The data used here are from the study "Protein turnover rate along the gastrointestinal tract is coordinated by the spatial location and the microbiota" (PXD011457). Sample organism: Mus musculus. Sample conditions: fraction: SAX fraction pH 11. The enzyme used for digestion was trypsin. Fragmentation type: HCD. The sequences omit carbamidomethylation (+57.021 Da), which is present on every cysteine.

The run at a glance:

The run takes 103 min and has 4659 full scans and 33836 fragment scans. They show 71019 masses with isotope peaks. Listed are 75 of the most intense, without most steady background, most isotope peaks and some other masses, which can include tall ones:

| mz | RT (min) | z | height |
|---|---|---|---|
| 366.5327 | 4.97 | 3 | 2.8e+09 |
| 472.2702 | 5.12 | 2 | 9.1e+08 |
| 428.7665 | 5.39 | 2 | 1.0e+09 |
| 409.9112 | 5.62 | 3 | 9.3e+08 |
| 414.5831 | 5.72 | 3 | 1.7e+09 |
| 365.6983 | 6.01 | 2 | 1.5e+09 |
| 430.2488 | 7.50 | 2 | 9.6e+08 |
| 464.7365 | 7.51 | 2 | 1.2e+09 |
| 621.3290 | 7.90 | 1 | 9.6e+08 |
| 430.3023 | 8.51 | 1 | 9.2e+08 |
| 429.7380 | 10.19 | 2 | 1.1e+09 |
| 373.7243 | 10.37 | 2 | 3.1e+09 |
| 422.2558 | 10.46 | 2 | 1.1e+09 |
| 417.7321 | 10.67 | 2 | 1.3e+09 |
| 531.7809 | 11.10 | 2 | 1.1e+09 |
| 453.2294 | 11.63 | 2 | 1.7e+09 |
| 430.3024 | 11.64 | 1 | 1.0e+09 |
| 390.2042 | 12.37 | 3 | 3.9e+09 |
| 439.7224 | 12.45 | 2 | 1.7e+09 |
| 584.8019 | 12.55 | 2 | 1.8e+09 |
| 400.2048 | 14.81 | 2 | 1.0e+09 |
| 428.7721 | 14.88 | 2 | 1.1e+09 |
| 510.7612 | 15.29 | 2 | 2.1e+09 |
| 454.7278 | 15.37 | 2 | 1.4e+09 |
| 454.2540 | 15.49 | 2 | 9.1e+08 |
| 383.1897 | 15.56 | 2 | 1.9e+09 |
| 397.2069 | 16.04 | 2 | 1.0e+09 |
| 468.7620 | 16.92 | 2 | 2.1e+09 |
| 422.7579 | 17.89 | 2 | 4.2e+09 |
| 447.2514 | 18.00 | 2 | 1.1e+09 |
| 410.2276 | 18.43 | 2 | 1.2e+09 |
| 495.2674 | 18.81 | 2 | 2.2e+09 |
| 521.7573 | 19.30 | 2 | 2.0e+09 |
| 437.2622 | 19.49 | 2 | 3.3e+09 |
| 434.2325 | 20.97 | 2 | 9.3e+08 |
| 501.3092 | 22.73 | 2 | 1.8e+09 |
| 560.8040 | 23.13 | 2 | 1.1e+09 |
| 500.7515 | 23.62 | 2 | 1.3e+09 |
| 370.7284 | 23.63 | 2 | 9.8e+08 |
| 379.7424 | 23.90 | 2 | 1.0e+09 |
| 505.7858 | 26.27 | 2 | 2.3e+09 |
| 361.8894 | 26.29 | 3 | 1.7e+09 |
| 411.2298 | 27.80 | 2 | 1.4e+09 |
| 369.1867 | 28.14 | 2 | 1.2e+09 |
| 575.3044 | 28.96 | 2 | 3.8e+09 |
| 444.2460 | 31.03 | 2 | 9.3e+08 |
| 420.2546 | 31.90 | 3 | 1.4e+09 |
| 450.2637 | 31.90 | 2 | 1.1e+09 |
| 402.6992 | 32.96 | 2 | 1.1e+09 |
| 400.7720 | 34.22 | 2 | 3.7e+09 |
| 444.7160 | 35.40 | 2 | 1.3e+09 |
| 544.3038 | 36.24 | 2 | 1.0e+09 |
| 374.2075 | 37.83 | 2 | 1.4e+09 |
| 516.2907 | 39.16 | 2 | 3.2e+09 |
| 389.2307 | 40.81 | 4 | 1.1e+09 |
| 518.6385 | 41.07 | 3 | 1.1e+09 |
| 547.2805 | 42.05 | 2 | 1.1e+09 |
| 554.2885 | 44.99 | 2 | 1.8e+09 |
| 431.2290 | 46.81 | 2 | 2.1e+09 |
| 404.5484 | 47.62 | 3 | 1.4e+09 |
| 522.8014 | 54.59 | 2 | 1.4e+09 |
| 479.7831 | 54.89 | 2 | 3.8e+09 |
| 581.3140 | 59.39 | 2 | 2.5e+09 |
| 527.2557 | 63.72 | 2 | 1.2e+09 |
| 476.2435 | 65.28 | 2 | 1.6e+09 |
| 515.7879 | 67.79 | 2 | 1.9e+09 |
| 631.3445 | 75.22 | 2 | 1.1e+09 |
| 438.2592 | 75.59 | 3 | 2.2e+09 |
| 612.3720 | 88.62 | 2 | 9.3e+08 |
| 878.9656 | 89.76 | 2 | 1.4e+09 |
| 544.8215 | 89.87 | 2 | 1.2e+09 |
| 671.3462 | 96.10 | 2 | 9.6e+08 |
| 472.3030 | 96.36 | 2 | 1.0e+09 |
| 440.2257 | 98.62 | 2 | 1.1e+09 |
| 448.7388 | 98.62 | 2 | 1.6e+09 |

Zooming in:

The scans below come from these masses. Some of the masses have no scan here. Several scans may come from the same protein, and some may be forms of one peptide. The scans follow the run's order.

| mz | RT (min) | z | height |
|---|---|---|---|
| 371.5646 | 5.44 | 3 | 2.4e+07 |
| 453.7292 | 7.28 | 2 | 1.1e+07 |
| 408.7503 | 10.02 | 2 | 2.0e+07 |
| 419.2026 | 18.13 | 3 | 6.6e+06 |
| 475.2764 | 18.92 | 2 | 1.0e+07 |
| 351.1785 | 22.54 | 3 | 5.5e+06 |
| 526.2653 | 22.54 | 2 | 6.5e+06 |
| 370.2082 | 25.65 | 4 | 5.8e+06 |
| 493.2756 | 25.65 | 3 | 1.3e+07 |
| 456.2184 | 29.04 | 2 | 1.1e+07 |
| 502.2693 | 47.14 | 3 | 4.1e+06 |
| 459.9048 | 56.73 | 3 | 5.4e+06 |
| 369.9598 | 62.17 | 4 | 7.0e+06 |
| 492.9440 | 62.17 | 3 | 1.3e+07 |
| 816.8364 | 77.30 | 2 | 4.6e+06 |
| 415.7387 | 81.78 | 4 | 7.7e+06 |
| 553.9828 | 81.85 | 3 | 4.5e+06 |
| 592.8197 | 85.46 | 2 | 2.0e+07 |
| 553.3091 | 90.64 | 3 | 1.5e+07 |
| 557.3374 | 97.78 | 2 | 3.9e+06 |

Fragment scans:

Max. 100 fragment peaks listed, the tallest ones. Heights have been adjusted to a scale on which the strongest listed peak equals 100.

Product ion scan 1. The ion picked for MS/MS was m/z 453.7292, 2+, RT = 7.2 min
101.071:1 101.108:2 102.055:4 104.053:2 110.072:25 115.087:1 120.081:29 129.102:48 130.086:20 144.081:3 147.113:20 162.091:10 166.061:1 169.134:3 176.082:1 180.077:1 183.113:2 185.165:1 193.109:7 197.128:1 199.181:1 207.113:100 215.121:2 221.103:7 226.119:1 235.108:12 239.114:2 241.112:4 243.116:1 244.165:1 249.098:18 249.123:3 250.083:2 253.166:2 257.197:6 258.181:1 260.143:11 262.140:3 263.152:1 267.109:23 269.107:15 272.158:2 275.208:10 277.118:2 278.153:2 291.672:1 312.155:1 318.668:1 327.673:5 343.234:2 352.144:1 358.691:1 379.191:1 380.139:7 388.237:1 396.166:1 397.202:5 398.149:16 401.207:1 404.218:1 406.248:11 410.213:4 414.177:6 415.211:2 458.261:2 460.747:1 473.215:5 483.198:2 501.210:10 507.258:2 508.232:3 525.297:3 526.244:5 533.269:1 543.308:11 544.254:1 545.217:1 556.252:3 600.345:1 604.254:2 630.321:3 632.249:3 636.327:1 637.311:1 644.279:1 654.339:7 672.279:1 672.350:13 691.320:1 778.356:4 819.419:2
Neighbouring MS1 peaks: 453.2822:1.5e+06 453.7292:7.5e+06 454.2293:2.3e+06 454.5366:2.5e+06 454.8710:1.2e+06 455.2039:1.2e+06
Peptide candidates:
1. SFEHMKK, probability 0.99
Annotated peaks: Imm-K (101.108), Imm-E (102.055), Imm-M (104.053), Imm-H (110.072), Imm-F (120.081), y1-18 (129.102), y1-17 (130.086), y1 (147.113), a2 (207.113), b2 (235.108), int EH-28 (239.114), int HM-28 (241.112), int EH-18 (249.098), int FE-28 (249.123), y2-18 (257.197), y2-17 (258.181), int MK (260.143), int EH (267.109), int HM (269.107), y4^2 (272.158), y2 (275.208), int FE (277.118), y5-18^2 (327.673), int EHM-18 (380.139), y3-18 (388.237), int FEH-18 (396.166), int HMK (397.202), int EHM (398.149), y6-18^2 (401.207), y3 (406.248), y6^2 (410.213), int FEH (414.177), a4 (473.215), b4-18 (483.198), b4 (501.210), y4-18 (525.297), int EHMK (526.244), y4 (543.308), int FEHM (545.217), a5 (604.254), b5 (632.249), y5-18 (654.339), y5 (672.350), y6 (819.419)

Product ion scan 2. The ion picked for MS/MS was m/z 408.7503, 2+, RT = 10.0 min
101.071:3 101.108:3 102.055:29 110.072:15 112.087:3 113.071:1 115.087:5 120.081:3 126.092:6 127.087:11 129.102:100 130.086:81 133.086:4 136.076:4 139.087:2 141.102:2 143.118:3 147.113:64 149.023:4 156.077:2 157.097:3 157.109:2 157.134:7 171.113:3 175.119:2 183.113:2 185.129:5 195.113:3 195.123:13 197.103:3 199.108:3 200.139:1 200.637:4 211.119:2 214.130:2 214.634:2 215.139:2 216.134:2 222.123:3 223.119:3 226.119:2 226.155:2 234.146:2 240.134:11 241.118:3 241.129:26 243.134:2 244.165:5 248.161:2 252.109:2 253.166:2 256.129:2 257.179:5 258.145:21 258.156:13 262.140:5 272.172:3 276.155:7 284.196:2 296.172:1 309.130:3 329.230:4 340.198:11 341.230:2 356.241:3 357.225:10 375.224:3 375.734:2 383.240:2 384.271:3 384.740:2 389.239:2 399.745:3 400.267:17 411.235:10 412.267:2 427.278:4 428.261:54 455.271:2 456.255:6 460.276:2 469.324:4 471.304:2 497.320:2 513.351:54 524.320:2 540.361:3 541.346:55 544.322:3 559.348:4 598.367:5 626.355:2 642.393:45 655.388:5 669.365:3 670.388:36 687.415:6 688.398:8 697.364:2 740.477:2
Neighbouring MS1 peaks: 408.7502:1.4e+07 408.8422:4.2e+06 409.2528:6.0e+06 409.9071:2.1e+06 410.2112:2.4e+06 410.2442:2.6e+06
Peptide candidates:
1. TRVALEK, probability 0.99
Annotated peaks: Imm-K (101.108), Imm-E (102.055), Imm-R-17 (112.087), y1-18 (129.102), y1-17 (130.086), int VA-28 (143.118), y1 (147.113), int AL-28 (157.134), int VA (171.113), int AL (185.129), b4^2 (214.634), int LE-28 (215.139), b2-17 (241.129), int LE (243.134), y2-18 (258.145), b2 (258.156), y2 (276.155), int VAL (284.196), a3 (329.230), b3-17 (340.198), b3 (357.225), y3 (389.239), parent-18^2 (399.745), a4 (400.267), b4-17 (411.235), b4 (428.261), y4 (460.276), a5 (513.351), b5-17 (524.320), b5 (541.346), y5 (559.348), a6 (642.393), b6 (670.388)

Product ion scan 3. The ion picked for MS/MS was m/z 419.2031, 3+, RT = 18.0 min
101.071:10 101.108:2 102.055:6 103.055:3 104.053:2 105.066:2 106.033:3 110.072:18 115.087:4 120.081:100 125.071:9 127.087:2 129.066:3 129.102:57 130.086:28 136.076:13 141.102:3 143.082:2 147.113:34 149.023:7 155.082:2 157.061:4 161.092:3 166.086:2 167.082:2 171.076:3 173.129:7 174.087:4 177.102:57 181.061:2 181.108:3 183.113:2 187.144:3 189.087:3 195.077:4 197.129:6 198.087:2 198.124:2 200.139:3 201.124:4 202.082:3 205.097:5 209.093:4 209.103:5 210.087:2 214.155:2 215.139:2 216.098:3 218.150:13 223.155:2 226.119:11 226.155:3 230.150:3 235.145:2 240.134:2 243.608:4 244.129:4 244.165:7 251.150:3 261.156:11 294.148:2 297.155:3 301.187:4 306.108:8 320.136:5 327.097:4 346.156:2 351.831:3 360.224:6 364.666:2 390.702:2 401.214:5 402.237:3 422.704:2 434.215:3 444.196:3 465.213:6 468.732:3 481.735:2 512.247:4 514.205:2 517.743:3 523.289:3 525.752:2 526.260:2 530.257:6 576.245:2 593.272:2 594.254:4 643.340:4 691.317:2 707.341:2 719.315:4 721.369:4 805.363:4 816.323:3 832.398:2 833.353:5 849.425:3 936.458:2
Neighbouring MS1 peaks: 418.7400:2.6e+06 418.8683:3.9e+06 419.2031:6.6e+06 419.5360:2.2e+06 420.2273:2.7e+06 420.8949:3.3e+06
Peptide candidates:
1. GFNSQMRSEAK isolated at M+1, probability 0.99
Annotated peaks: Imm-Q (101.071), Imm-K (101.108), Imm-E (102.055), Imm-M (104.053), Imm-F (120.081), y1-18 (129.102), y1-17 (130.086), y1 (147.113), int NS-28 (174.087), a2 (177.102), int SQ-18 (198.087), y2-18 (200.139), y2-17 (201.124), int NS (202.082), b2 (205.097), y4-17^2 (209.103), int SQ (216.098), y2 (218.150), y8^2 (468.732), y9^2 (525.752), y6 (721.369), y7-17 (832.398), y7 (849.425), y8 (936.458)

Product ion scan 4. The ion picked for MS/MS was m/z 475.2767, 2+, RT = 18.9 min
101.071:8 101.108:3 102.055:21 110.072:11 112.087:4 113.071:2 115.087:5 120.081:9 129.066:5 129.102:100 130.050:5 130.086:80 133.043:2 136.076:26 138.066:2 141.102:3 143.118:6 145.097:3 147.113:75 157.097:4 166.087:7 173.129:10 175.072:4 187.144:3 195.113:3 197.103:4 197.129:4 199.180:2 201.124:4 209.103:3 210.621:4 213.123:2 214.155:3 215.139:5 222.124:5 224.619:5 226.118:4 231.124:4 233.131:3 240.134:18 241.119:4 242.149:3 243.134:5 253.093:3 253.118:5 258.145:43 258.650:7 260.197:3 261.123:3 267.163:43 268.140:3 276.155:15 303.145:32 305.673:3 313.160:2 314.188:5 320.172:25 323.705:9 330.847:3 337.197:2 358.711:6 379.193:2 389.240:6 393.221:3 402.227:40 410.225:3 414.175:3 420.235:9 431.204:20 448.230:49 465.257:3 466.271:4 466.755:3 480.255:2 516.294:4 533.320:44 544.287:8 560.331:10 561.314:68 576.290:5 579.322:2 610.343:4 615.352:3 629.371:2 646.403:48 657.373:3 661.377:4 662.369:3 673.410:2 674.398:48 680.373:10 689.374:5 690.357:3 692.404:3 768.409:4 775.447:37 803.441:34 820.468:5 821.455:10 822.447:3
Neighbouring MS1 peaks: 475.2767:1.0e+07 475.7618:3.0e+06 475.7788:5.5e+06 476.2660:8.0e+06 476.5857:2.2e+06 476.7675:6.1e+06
Peptide candidates:
1. YRQILEK, probability 0.40
2. anything else, probability 0.60
Annotated peaks: Imm-Q (101.071), Imm-K (101.108), Imm-E (102.055), Imm-R-17 (112.087), y1-18 (129.102), y1-17 (130.086), Imm-Y (136.076), y1 (147.113), int QI-28 (214.155), int LE-28 (215.139), int QI (242.149), int LE (243.134), y2-18 (258.145), y2 (276.155), b2-17 (303.145), b2 (320.172), y3 (389.240), b6-18^2 (393.221), b6^2 (402.227), a3 (420.235), b3-17 (431.204), b3 (448.230), parent-18^2 (466.271), a4 (533.320), b4-17 (544.287), b4 (561.314), a5 (646.403), b5-17 (657.373), b5 (674.398), a6 (775.447), b6 (803.441)

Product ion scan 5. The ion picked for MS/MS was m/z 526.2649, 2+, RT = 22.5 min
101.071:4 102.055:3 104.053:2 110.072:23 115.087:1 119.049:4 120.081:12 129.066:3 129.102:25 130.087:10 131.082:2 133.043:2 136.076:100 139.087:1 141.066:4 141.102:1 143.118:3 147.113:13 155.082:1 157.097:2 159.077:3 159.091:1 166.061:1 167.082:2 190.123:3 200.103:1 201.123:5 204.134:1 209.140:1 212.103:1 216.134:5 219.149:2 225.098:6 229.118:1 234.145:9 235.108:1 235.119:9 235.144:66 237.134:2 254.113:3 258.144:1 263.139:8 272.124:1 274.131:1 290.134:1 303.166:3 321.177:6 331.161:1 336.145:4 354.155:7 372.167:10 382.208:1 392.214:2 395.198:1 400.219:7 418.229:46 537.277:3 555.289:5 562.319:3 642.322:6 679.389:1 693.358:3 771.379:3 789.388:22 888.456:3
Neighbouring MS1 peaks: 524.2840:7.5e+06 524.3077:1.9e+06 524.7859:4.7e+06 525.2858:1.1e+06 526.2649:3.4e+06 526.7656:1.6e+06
Peptide candidates:
1. YVFSHPSSK, probability 0.99
Annotated peaks: Imm-H (110.072), Imm-F (120.081), y1-18 (129.102), y1-17 (130.087), Imm-Y (136.076), y1 (147.113), y2-18 (216.134), int SH (225.098), y2 (234.145), int FS (235.108), int HP (235.119), a2 (235.144), int PSS-18 (254.113), b2 (263.139), int PSS (272.124), y3-18 (303.166), y3 (321.177), int FSH-18 (354.155), int FSH (372.167), a3 (382.208), y7^2 (395.198), y4-18 (400.219), y4 (418.229), y5-18 (537.277), y5 (555.289), y6 (642.322), y7-18 (771.379), y7 (789.388), y8 (888.456)

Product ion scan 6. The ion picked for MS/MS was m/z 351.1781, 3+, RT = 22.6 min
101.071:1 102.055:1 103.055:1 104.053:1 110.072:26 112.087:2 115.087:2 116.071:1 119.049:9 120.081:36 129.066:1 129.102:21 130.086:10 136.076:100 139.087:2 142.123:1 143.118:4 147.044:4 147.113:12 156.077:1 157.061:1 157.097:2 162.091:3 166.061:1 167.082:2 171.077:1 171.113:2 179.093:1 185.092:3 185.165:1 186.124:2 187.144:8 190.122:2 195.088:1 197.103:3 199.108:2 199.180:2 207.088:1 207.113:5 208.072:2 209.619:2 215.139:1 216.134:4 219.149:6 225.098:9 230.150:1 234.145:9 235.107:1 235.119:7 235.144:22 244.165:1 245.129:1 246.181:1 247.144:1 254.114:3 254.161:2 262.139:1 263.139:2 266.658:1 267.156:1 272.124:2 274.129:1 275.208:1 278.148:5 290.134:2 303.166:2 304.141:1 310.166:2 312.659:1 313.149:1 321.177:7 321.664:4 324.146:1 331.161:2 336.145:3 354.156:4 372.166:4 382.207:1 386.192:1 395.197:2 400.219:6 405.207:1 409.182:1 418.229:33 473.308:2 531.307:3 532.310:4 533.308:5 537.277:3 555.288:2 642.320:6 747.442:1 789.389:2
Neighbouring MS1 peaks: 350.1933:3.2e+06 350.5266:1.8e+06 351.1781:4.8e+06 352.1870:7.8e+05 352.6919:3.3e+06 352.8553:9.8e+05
Same neutral mass as scan 5, at another charge and at about the same time. Recurring here: scan 5's y1, y2, y3, y4, y5, y6, y7 and y7^2.
Peptide candidates:
1. YVFSHPSSK, probability 0.99
Annotated peaks: Imm-H (110.072), Imm-F (120.081), y1-18 (129.102), y1-17 (130.086), Imm-Y (136.076), y1 (147.113), int PS-28 (157.097), int PS-18 (167.082), int PS (185.092), int SH-28 (197.103), int SH-18 (207.088), int FS-28 (207.113), y4^2 (209.619), y2-18 (216.134), int VF-28 (219.149), int SH (225.098), y2 (234.145), int FS (235.107), int HP (235.119), a2 (235.144), b2-18 (245.129), int VF (247.144), int PSS-18 (254.114), b2 (263.139), int PSS (272.124), y5^2 (278.148), y3-18 (303.166), y6-18^2 (312.659), y6-17^2 (313.149), y3 (321.177), y6^2 (321.664), int FSH-18 (354.156), int FSH (372.166), y7-18^2 (386.192), y7^2 (395.197), y4-18 (400.219), int SHPS (409.182), y4 (418.229), y5-18 (537.277), y5 (555.288), y6 (642.320), y7 (789.389)

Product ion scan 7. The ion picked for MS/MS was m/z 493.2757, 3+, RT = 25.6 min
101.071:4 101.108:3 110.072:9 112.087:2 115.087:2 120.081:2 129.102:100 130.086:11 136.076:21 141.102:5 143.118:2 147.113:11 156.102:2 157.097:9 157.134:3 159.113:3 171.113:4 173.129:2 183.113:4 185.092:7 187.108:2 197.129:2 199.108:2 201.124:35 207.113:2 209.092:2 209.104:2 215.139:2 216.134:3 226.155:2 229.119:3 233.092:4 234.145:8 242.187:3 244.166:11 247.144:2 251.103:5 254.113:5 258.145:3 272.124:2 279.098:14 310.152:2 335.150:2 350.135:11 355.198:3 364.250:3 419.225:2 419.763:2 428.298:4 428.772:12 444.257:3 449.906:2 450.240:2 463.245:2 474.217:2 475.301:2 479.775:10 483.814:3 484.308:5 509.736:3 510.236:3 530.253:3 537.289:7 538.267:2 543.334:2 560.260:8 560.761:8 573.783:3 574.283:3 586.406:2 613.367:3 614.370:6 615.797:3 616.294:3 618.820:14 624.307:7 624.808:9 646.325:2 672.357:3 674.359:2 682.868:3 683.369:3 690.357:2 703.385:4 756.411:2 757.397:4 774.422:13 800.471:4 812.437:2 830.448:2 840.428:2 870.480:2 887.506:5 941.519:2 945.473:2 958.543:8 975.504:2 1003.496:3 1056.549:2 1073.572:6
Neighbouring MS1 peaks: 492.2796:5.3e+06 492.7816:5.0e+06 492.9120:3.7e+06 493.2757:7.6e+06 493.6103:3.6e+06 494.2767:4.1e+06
Peptide candidates:
1. IKYDAIARQGQSK, probability 0.99
Annotated peaks: Imm-Q (101.071), Imm-K (101.108), Imm-R-17 (112.087), y1-18 (129.102), y1-17 (130.086), Imm-Y (136.076), y1 (147.113), y2-18 (216.134), y2 (234.145), b2 (242.187), int YDA (350.135), y4 (419.225), y8^2 (444.257), y9^2 (479.775), y5-17 (530.253), y10^2 (537.289), b5-17 (574.283), y11^2 (618.820), y12-17^2 (674.359), y12^2 (682.868), y12^2 iso1 (683.369), y6 (703.385), y7-18 (756.411), y7-17 (757.397), y7 (774.422), y8-17 (870.480), y8 (887.506), y9-17 (941.519), y9 (958.543), y10-17 (1056.549), y10 (1073.572)

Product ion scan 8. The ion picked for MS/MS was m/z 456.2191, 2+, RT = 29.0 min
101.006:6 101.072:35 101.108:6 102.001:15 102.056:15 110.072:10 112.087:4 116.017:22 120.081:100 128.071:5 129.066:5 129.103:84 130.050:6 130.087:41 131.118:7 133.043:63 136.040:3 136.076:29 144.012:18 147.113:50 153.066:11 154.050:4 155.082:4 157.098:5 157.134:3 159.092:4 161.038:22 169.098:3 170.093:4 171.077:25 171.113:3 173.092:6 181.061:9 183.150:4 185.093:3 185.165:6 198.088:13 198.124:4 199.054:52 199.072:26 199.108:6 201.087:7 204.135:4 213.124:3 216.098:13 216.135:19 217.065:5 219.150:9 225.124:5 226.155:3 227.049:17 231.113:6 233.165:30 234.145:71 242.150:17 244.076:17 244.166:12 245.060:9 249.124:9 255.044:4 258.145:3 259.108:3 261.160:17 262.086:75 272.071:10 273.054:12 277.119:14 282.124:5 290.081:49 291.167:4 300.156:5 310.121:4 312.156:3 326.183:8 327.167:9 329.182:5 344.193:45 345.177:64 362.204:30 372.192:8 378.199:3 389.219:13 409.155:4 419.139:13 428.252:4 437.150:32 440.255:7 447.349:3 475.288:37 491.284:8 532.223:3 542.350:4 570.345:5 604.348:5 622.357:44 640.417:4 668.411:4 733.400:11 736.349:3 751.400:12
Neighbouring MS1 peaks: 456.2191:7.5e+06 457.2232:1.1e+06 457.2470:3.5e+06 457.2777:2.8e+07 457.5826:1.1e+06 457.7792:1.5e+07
Peptide candidates:
1. CEFLQSK, probability 0.99
Annotated peaks: Imm-Q (101.072), Imm-K (101.108), Imm-E (102.056), Imm-F (120.081), y1-18 (129.103), y1-17 (130.087), a1 (133.043), y1 (147.113), int QS-18 (198.088), int QS (216.098), y2-18 (216.135), int FL-28 (233.165), y2 (234.145), int LQ (242.150), int EF-28 (249.124), int EF-18 (259.108), int FL (261.160), a2 (262.086), b2-18 (272.071), int EF (277.119), b2 (290.081), int LQS (329.182), y3-18 (344.193), y3-17 (345.177), y3 (362.204), int FLQ (389.219), a3 (409.155), b3-18 (419.139), b3 (437.150), y4 (475.288), b4-18 (532.223), y5-18 (604.348), y5 (622.357), y6 (751.400)

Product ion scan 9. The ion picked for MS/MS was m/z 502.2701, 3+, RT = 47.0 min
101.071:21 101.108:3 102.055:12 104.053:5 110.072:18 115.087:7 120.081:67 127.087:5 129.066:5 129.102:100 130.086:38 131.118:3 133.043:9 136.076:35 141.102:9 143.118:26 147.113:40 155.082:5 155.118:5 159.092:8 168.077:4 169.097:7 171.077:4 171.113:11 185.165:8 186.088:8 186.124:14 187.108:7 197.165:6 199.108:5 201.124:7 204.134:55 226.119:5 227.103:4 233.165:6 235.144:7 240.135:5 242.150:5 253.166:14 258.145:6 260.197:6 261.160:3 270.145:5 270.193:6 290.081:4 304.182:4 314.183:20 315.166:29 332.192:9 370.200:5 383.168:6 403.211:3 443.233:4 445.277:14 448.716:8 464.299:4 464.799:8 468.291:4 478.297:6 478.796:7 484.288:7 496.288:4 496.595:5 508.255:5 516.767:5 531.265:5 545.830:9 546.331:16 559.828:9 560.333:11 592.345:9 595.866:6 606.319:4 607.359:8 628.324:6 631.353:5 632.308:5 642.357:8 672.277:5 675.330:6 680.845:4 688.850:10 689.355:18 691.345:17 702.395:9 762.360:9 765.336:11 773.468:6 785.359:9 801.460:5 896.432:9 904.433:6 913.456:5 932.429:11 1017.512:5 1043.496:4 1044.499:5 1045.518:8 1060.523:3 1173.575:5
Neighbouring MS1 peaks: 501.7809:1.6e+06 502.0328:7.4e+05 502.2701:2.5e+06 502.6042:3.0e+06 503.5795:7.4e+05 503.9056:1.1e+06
Peptide candidates:
1. KLRPECEFLQGK, probability 0.99
Annotated peaks: Imm-Q (101.071), a1 (101.108), Imm-E (102.055), Imm-F (120.081), y1-18 (129.102), y1-17 (130.086), Imm-C(cam) (133.043), y1 (147.113), y2-18 (186.124), y2-17 (187.108), y2 (204.134), b5-17^2 (304.182), y3-18 (314.183), y3-17 (315.166), y3 (332.192), y4 (445.277), b7-17^2 (448.716), int LRPE (496.288), parent-17^3 (496.595), y5 (592.345), b5-17 (607.359), y10^2 (632.308), y11^2 (688.850), b7-17 (896.432), b7 (913.456), b8-17 (1043.496), b8-17 iso1 (1044.499), b8 (1060.523)

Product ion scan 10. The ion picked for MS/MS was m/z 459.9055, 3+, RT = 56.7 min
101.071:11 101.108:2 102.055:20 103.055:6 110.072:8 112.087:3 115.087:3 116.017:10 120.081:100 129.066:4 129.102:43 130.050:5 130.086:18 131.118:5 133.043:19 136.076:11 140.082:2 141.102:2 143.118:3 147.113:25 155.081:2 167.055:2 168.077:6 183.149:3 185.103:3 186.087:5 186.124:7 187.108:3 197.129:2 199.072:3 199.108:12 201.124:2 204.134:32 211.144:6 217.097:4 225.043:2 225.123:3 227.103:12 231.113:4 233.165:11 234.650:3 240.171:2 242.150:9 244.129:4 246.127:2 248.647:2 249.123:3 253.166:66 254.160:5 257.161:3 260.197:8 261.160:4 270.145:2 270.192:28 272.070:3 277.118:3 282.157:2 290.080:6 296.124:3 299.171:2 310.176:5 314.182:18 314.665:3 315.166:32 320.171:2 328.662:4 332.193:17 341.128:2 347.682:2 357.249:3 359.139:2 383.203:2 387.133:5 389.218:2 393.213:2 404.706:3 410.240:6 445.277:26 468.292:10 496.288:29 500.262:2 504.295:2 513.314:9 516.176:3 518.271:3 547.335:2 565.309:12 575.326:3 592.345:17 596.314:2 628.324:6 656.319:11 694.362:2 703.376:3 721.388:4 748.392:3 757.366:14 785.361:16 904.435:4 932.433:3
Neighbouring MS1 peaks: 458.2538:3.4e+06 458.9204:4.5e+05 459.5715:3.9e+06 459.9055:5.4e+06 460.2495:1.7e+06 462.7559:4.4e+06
Peptide candidates:
1. LRPECEFLQGK isolated at M+1, probability 0.99
Annotated peaks: Imm-Q (101.071), Imm-K (101.108), Imm-E (102.055), Imm-R-17 (112.087), Imm-F (120.081), y1-18 (129.102), y1-17 (130.086), Imm-C(cam) (133.043), y1 (147.113), int QG (186.087), y2-18 (186.124), y2-17 (187.108), int PE-28 (199.108), y2 (204.134), int PE (227.103), int FL-28 (233.165), int LQ (242.150), b4^2 (248.647), int EF-28 (249.123), b2-17 (253.166), int RP (254.160), int FL (261.160), b2 (270.192), int EC-18 (272.070), int EF (277.118), int EC (290.080), int LQG (299.171), y3-18 (314.182), y3-17 (315.166), b5^2 (328.662), y3 (332.193), int RPE (383.203), int PEC (387.133), int FLQ (389.218), y4 (445.277), a4 (468.292), b4 (496.288), int PECE (516.176), y5 (592.345), a5 (628.324), b5 (656.319), y6-18 (703.376), y6 (721.388), a6 (757.366), b6 (785.361), a7 (904.435), b7 (932.433)

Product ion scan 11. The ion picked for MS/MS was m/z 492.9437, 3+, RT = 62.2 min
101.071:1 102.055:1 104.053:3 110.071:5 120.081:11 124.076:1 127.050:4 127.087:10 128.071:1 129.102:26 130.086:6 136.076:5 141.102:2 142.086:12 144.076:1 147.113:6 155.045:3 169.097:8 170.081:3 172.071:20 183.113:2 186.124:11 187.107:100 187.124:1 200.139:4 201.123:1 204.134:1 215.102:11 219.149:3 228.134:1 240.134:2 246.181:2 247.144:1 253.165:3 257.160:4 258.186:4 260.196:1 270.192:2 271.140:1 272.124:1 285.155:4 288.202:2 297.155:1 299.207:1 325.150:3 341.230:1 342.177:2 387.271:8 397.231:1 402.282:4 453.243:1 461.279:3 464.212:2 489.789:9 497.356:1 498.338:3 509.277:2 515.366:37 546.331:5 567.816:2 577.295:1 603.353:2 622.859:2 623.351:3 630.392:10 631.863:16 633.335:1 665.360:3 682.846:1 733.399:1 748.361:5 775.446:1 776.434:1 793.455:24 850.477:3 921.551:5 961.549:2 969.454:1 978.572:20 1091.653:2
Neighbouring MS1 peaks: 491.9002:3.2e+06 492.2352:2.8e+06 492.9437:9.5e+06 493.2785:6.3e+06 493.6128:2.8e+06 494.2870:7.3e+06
Peptide candidates:
1. DVGNIGKYDIRVK, probability 0.99
Annotated peaks: y1-18 (129.102), y1-17 (130.086), Imm-Y (136.076), int GN-28 (144.076), y1 (147.113), int GN (172.071), int GK (186.124), a2 (187.107), int NI-28 (200.139), b2 (215.102), int NI (228.134), y2 (246.181), y4^2 (258.186), int IR (270.192), int VGN (271.140), b3 (272.124), int GNI (285.155), int IGK (299.207), int GNIG (342.177), y6^2 (397.231), y3 (402.282), y7^2 (461.279), int GKYD (464.212), y8^2 (489.789), y4-18 (497.356), y4-17 (498.338), y4 (515.366), y9^2 (546.331), y10^2 (603.353), y11-18^2 (622.859), y11-17^2 (623.351), y5 (630.392), y11^2 (631.863), y6-18 (775.446), y6-17 (776.434), y6 (793.455), y7 (921.551), y8-17 (961.549), y8 (978.572), y9 (1091.653)

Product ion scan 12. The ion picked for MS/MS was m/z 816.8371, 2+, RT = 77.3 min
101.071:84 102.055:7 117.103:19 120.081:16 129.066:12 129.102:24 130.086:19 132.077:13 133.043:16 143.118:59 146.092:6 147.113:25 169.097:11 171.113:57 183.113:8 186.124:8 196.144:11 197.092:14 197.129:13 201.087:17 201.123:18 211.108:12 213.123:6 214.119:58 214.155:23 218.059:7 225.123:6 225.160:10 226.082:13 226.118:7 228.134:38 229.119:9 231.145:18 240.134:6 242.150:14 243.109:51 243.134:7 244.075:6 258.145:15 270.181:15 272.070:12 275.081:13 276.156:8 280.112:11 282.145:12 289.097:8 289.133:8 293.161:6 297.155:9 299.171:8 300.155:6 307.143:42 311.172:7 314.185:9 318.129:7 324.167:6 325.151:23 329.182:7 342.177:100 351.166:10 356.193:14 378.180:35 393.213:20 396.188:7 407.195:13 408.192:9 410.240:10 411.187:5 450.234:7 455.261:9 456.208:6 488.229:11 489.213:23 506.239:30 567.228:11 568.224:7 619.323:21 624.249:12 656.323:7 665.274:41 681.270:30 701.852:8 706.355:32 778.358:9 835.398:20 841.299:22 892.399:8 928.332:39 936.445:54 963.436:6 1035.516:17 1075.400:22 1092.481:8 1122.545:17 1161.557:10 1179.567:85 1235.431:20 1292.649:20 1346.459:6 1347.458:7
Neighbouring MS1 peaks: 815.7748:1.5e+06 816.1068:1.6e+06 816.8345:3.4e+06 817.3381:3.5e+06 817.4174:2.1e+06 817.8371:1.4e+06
Peptide candidates:
1. GIVQCFSCGGCMEK, probability 0.99
Annotated peaks: Imm-Q (101.071), Imm-E (102.055), Imm-F (120.081), y1-18 (129.102), y1-17 (130.086), Imm-C(cam) (133.043), a2 (143.118), y1 (147.113), b2 (171.113), y2-18 (258.145), b3 (270.181), int CGG (275.081), y2 (276.156), y3 (407.195), y4 (567.228), y5 (624.249), y6 (681.270), y7 (841.299), y8 (928.332), y9 (1075.400), y10 (1235.431), y11-17 (1346.459), y11-17 iso1 (1347.458)
Looks chimeric with: VNQIGSVTESLQACK [z=2] - b2 (214.119), y2 (307.143), b3 (342.177), y3 (378.180), b4 (455.261), y4 (506.239), y5 (619.323), y6 (706.355), y7 (835.398), y8 (936.445), y9 (1035.516), y10 (1122.545), y11 (1179.567), y12 (1292.649)

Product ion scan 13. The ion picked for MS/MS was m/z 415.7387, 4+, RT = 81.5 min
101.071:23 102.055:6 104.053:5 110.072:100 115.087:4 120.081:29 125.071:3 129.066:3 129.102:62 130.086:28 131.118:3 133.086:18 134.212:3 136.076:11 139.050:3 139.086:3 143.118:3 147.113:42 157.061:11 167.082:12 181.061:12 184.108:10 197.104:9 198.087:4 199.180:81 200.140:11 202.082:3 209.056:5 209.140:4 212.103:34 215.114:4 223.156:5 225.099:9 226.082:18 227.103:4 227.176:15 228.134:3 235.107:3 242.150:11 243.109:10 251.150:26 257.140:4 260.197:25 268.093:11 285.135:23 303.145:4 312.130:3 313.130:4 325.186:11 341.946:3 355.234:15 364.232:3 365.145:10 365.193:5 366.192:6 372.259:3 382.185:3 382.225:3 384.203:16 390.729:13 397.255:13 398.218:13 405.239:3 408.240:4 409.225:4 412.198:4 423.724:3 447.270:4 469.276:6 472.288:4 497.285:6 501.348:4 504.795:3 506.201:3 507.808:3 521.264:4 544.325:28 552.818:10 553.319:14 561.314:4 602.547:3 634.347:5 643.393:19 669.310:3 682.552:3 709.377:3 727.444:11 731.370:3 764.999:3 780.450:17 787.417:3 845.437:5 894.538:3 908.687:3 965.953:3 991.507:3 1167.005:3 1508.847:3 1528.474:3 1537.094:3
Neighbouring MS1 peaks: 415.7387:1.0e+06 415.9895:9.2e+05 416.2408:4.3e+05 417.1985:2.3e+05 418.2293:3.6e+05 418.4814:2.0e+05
Peptide candidates:
1. LIQNSPNLHVFHLK, probability 0.99
Annotated peaks: Imm-Q (101.071), Imm-H (110.072), Imm-F (120.081), y1-18 (129.102), y1-17 (130.086), y1 (147.113), int PN-28 (184.108), a2 (199.180), int NL-28 (200.140), int NS (202.082), int PN (212.103), int QN-28 (215.114), int LH-28 (223.156), b2 (227.176), int NL (228.134), int IQ (242.150), int QN (243.109), int LH (251.150), int FH-28 (257.140), y2 (260.197), int FH (285.135), int PNL (325.186), b3 (355.234), int NLH (365.193), int HVF (384.203), y6^2 (390.729), y3 (397.255), int FHL (398.218), y7^2 (447.270), b4 (469.276), int LHVF (497.285), int HVFH (521.264), y4 (544.325), y9^2 (552.818), y9^2 iso1 (553.319), int PNLHV (561.314), y5 (643.393), y6 (780.450)

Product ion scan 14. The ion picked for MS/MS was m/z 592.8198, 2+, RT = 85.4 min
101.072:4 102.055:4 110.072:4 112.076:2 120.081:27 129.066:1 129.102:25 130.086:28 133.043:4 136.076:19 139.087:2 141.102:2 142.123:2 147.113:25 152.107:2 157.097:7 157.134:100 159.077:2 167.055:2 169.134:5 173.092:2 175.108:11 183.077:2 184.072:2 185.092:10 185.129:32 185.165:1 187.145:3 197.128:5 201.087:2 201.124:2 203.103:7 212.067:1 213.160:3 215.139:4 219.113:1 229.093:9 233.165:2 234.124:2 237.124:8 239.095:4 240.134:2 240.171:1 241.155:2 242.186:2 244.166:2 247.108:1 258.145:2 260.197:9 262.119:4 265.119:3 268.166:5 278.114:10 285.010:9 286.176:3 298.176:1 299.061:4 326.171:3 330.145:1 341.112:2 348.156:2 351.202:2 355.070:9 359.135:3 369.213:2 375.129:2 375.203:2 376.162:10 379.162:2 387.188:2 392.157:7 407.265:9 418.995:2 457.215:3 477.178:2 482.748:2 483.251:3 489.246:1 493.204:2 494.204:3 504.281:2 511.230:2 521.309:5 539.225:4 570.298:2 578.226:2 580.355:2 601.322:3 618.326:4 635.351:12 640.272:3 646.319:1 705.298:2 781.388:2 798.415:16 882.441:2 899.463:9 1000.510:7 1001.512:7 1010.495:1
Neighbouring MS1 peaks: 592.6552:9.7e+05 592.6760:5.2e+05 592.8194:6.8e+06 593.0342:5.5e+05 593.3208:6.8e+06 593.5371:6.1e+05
Peptide candidates:
1. ALTTYNNFLK, probability 0.99
Annotated peaks: Imm-F (120.081), y1-18 (129.102), y1-17 (130.086), Imm-Y (136.076), y1 (147.113), a2 (157.134), int TT-28 (175.108), int TT-18 (185.092), b2 (185.129), int LT-28 (187.145), int LT-18 (197.128), int TT (203.103), int LT (215.139), int NN (229.093), int NF-28 (234.124), int TY-28 (237.124), y2-18 (242.186), int TY-18 (247.108), y2 (260.197), int NF (262.119), int TY (265.119), b3-18 (268.166), int YN (278.114), b3 (286.176), b4-18 (369.213), int NFL (375.203), int NNF (376.162), int TYN (379.162), int YNN (392.157), y3 (407.265), int NNFL (489.246), int TYNN (493.204), y4-17 (504.281), y4 (521.309), int YNNF (539.225), y5-17 (618.326), y5 (635.351), b6-18 (646.319), y6-17 (781.388), y6 (798.415), y7-17 (882.441), y7 (899.463), y8 (1000.510), y8 iso1 (1001.512)

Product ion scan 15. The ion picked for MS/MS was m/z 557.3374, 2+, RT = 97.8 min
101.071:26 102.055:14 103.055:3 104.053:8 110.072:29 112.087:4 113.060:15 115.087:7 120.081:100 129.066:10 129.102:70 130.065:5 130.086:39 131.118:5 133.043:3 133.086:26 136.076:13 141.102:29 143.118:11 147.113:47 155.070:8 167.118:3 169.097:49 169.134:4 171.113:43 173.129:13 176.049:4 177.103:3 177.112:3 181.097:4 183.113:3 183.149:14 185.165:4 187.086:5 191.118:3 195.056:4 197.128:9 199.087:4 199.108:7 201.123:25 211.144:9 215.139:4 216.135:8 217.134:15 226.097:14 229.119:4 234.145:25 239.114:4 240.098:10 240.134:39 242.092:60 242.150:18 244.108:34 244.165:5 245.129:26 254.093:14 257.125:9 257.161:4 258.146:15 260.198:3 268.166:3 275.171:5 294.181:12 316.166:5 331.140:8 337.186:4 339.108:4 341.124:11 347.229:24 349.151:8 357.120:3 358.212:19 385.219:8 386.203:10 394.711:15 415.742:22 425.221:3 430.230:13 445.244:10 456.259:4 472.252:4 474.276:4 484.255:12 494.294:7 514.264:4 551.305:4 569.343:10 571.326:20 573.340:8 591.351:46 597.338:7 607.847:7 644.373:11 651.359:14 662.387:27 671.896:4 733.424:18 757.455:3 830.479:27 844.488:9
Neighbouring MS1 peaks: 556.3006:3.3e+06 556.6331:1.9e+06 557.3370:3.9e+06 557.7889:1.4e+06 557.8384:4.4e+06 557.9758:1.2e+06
Peptide candidates:
1. IGLPAAPFLSK, probability 0.99
Annotated peaks: Imm-F (120.081), y1-18 (129.102), y1-17 (130.086), a2 (143.118), y1 (147.113), b2 (171.113), y2-18 (216.135), y2 (234.145), int PAA (240.134), int GLP (268.166), int APF (316.166), int PAAP (337.186), y3 (347.229), y7-18^2 (358.212), y8^2 (415.742), int PFLS (445.244), int PAAPF (484.255), y4 (494.294), y5-18 (573.340), y5 (591.351), int PAAPFL (597.338), y6-18 (644.373), y6 (662.387), y7 (733.424), y8 (830.479)

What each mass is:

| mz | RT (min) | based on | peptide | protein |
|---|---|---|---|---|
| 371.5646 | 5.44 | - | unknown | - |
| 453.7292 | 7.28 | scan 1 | SFEHMKK | Gnpnat1 |
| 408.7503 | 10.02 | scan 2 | TRVALEK | Snw1 |
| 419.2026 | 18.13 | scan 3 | GFNSQMRSEAK isolated at M+1 | Naip1 (or a close relative) |
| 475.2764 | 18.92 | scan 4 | YRQILEK (only a guess) | - |
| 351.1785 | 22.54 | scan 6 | YVFSHPSSK | Naip1 |
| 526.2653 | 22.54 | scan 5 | YVFSHPSSK | Naip1 |
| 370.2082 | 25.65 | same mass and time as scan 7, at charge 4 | IKYDAIARQGQSK | Snw1 |
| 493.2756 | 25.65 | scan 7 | IKYDAIARQGQSK | Snw1 |
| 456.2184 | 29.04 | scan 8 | CEFLQSK | Naip1 (or a close relative) |
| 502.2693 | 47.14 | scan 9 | KLRPECEFLQGK | Naip1 (or a close relative) |
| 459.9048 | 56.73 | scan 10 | LRPECEFLQGK isolated at M+1 | Naip1 (or a close relative) |
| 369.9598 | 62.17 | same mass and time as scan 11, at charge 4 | DVGNIGKYDIRVK | Naip1 (or a close relative) |
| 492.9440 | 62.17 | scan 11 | DVGNIGKYDIRVK | Naip1 (or a close relative) |
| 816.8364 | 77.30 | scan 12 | GIVQCFSCGGCMEK | Naip1 |
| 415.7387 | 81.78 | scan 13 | LIQNSPNLHVFHLK | Naip1 (or a close relative) |
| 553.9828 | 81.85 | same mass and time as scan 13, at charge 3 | LIQNSPNLHVFHLK | Naip1 (or a close relative) |
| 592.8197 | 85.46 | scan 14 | ALTTYNNFLK | Naip1 |
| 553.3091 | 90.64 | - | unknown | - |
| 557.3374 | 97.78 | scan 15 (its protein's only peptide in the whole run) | IGLPAAPFLSK | Atxn1 (rests on one peptide) |

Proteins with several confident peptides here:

- Scans 2 and 7: 2 peptides of SNW domain-containing protein 1 (Snw1, Q9CSN1). These scans cover residues 96-108 and 147-153 of its 536 residues.
- Scans 3, 5, 6, 8, 9, 10, 11, 12, 13 and 14: 9 peptides of Baculoviral IAP repeat-containing protein 1a (Naip1, Q9QWK5). These scans cover residues 52-62, 119-143, 224-230, 311-324, 784-802 and 1150-1163 of its 1403 residues. 6 of the peptides could also come from a close relative.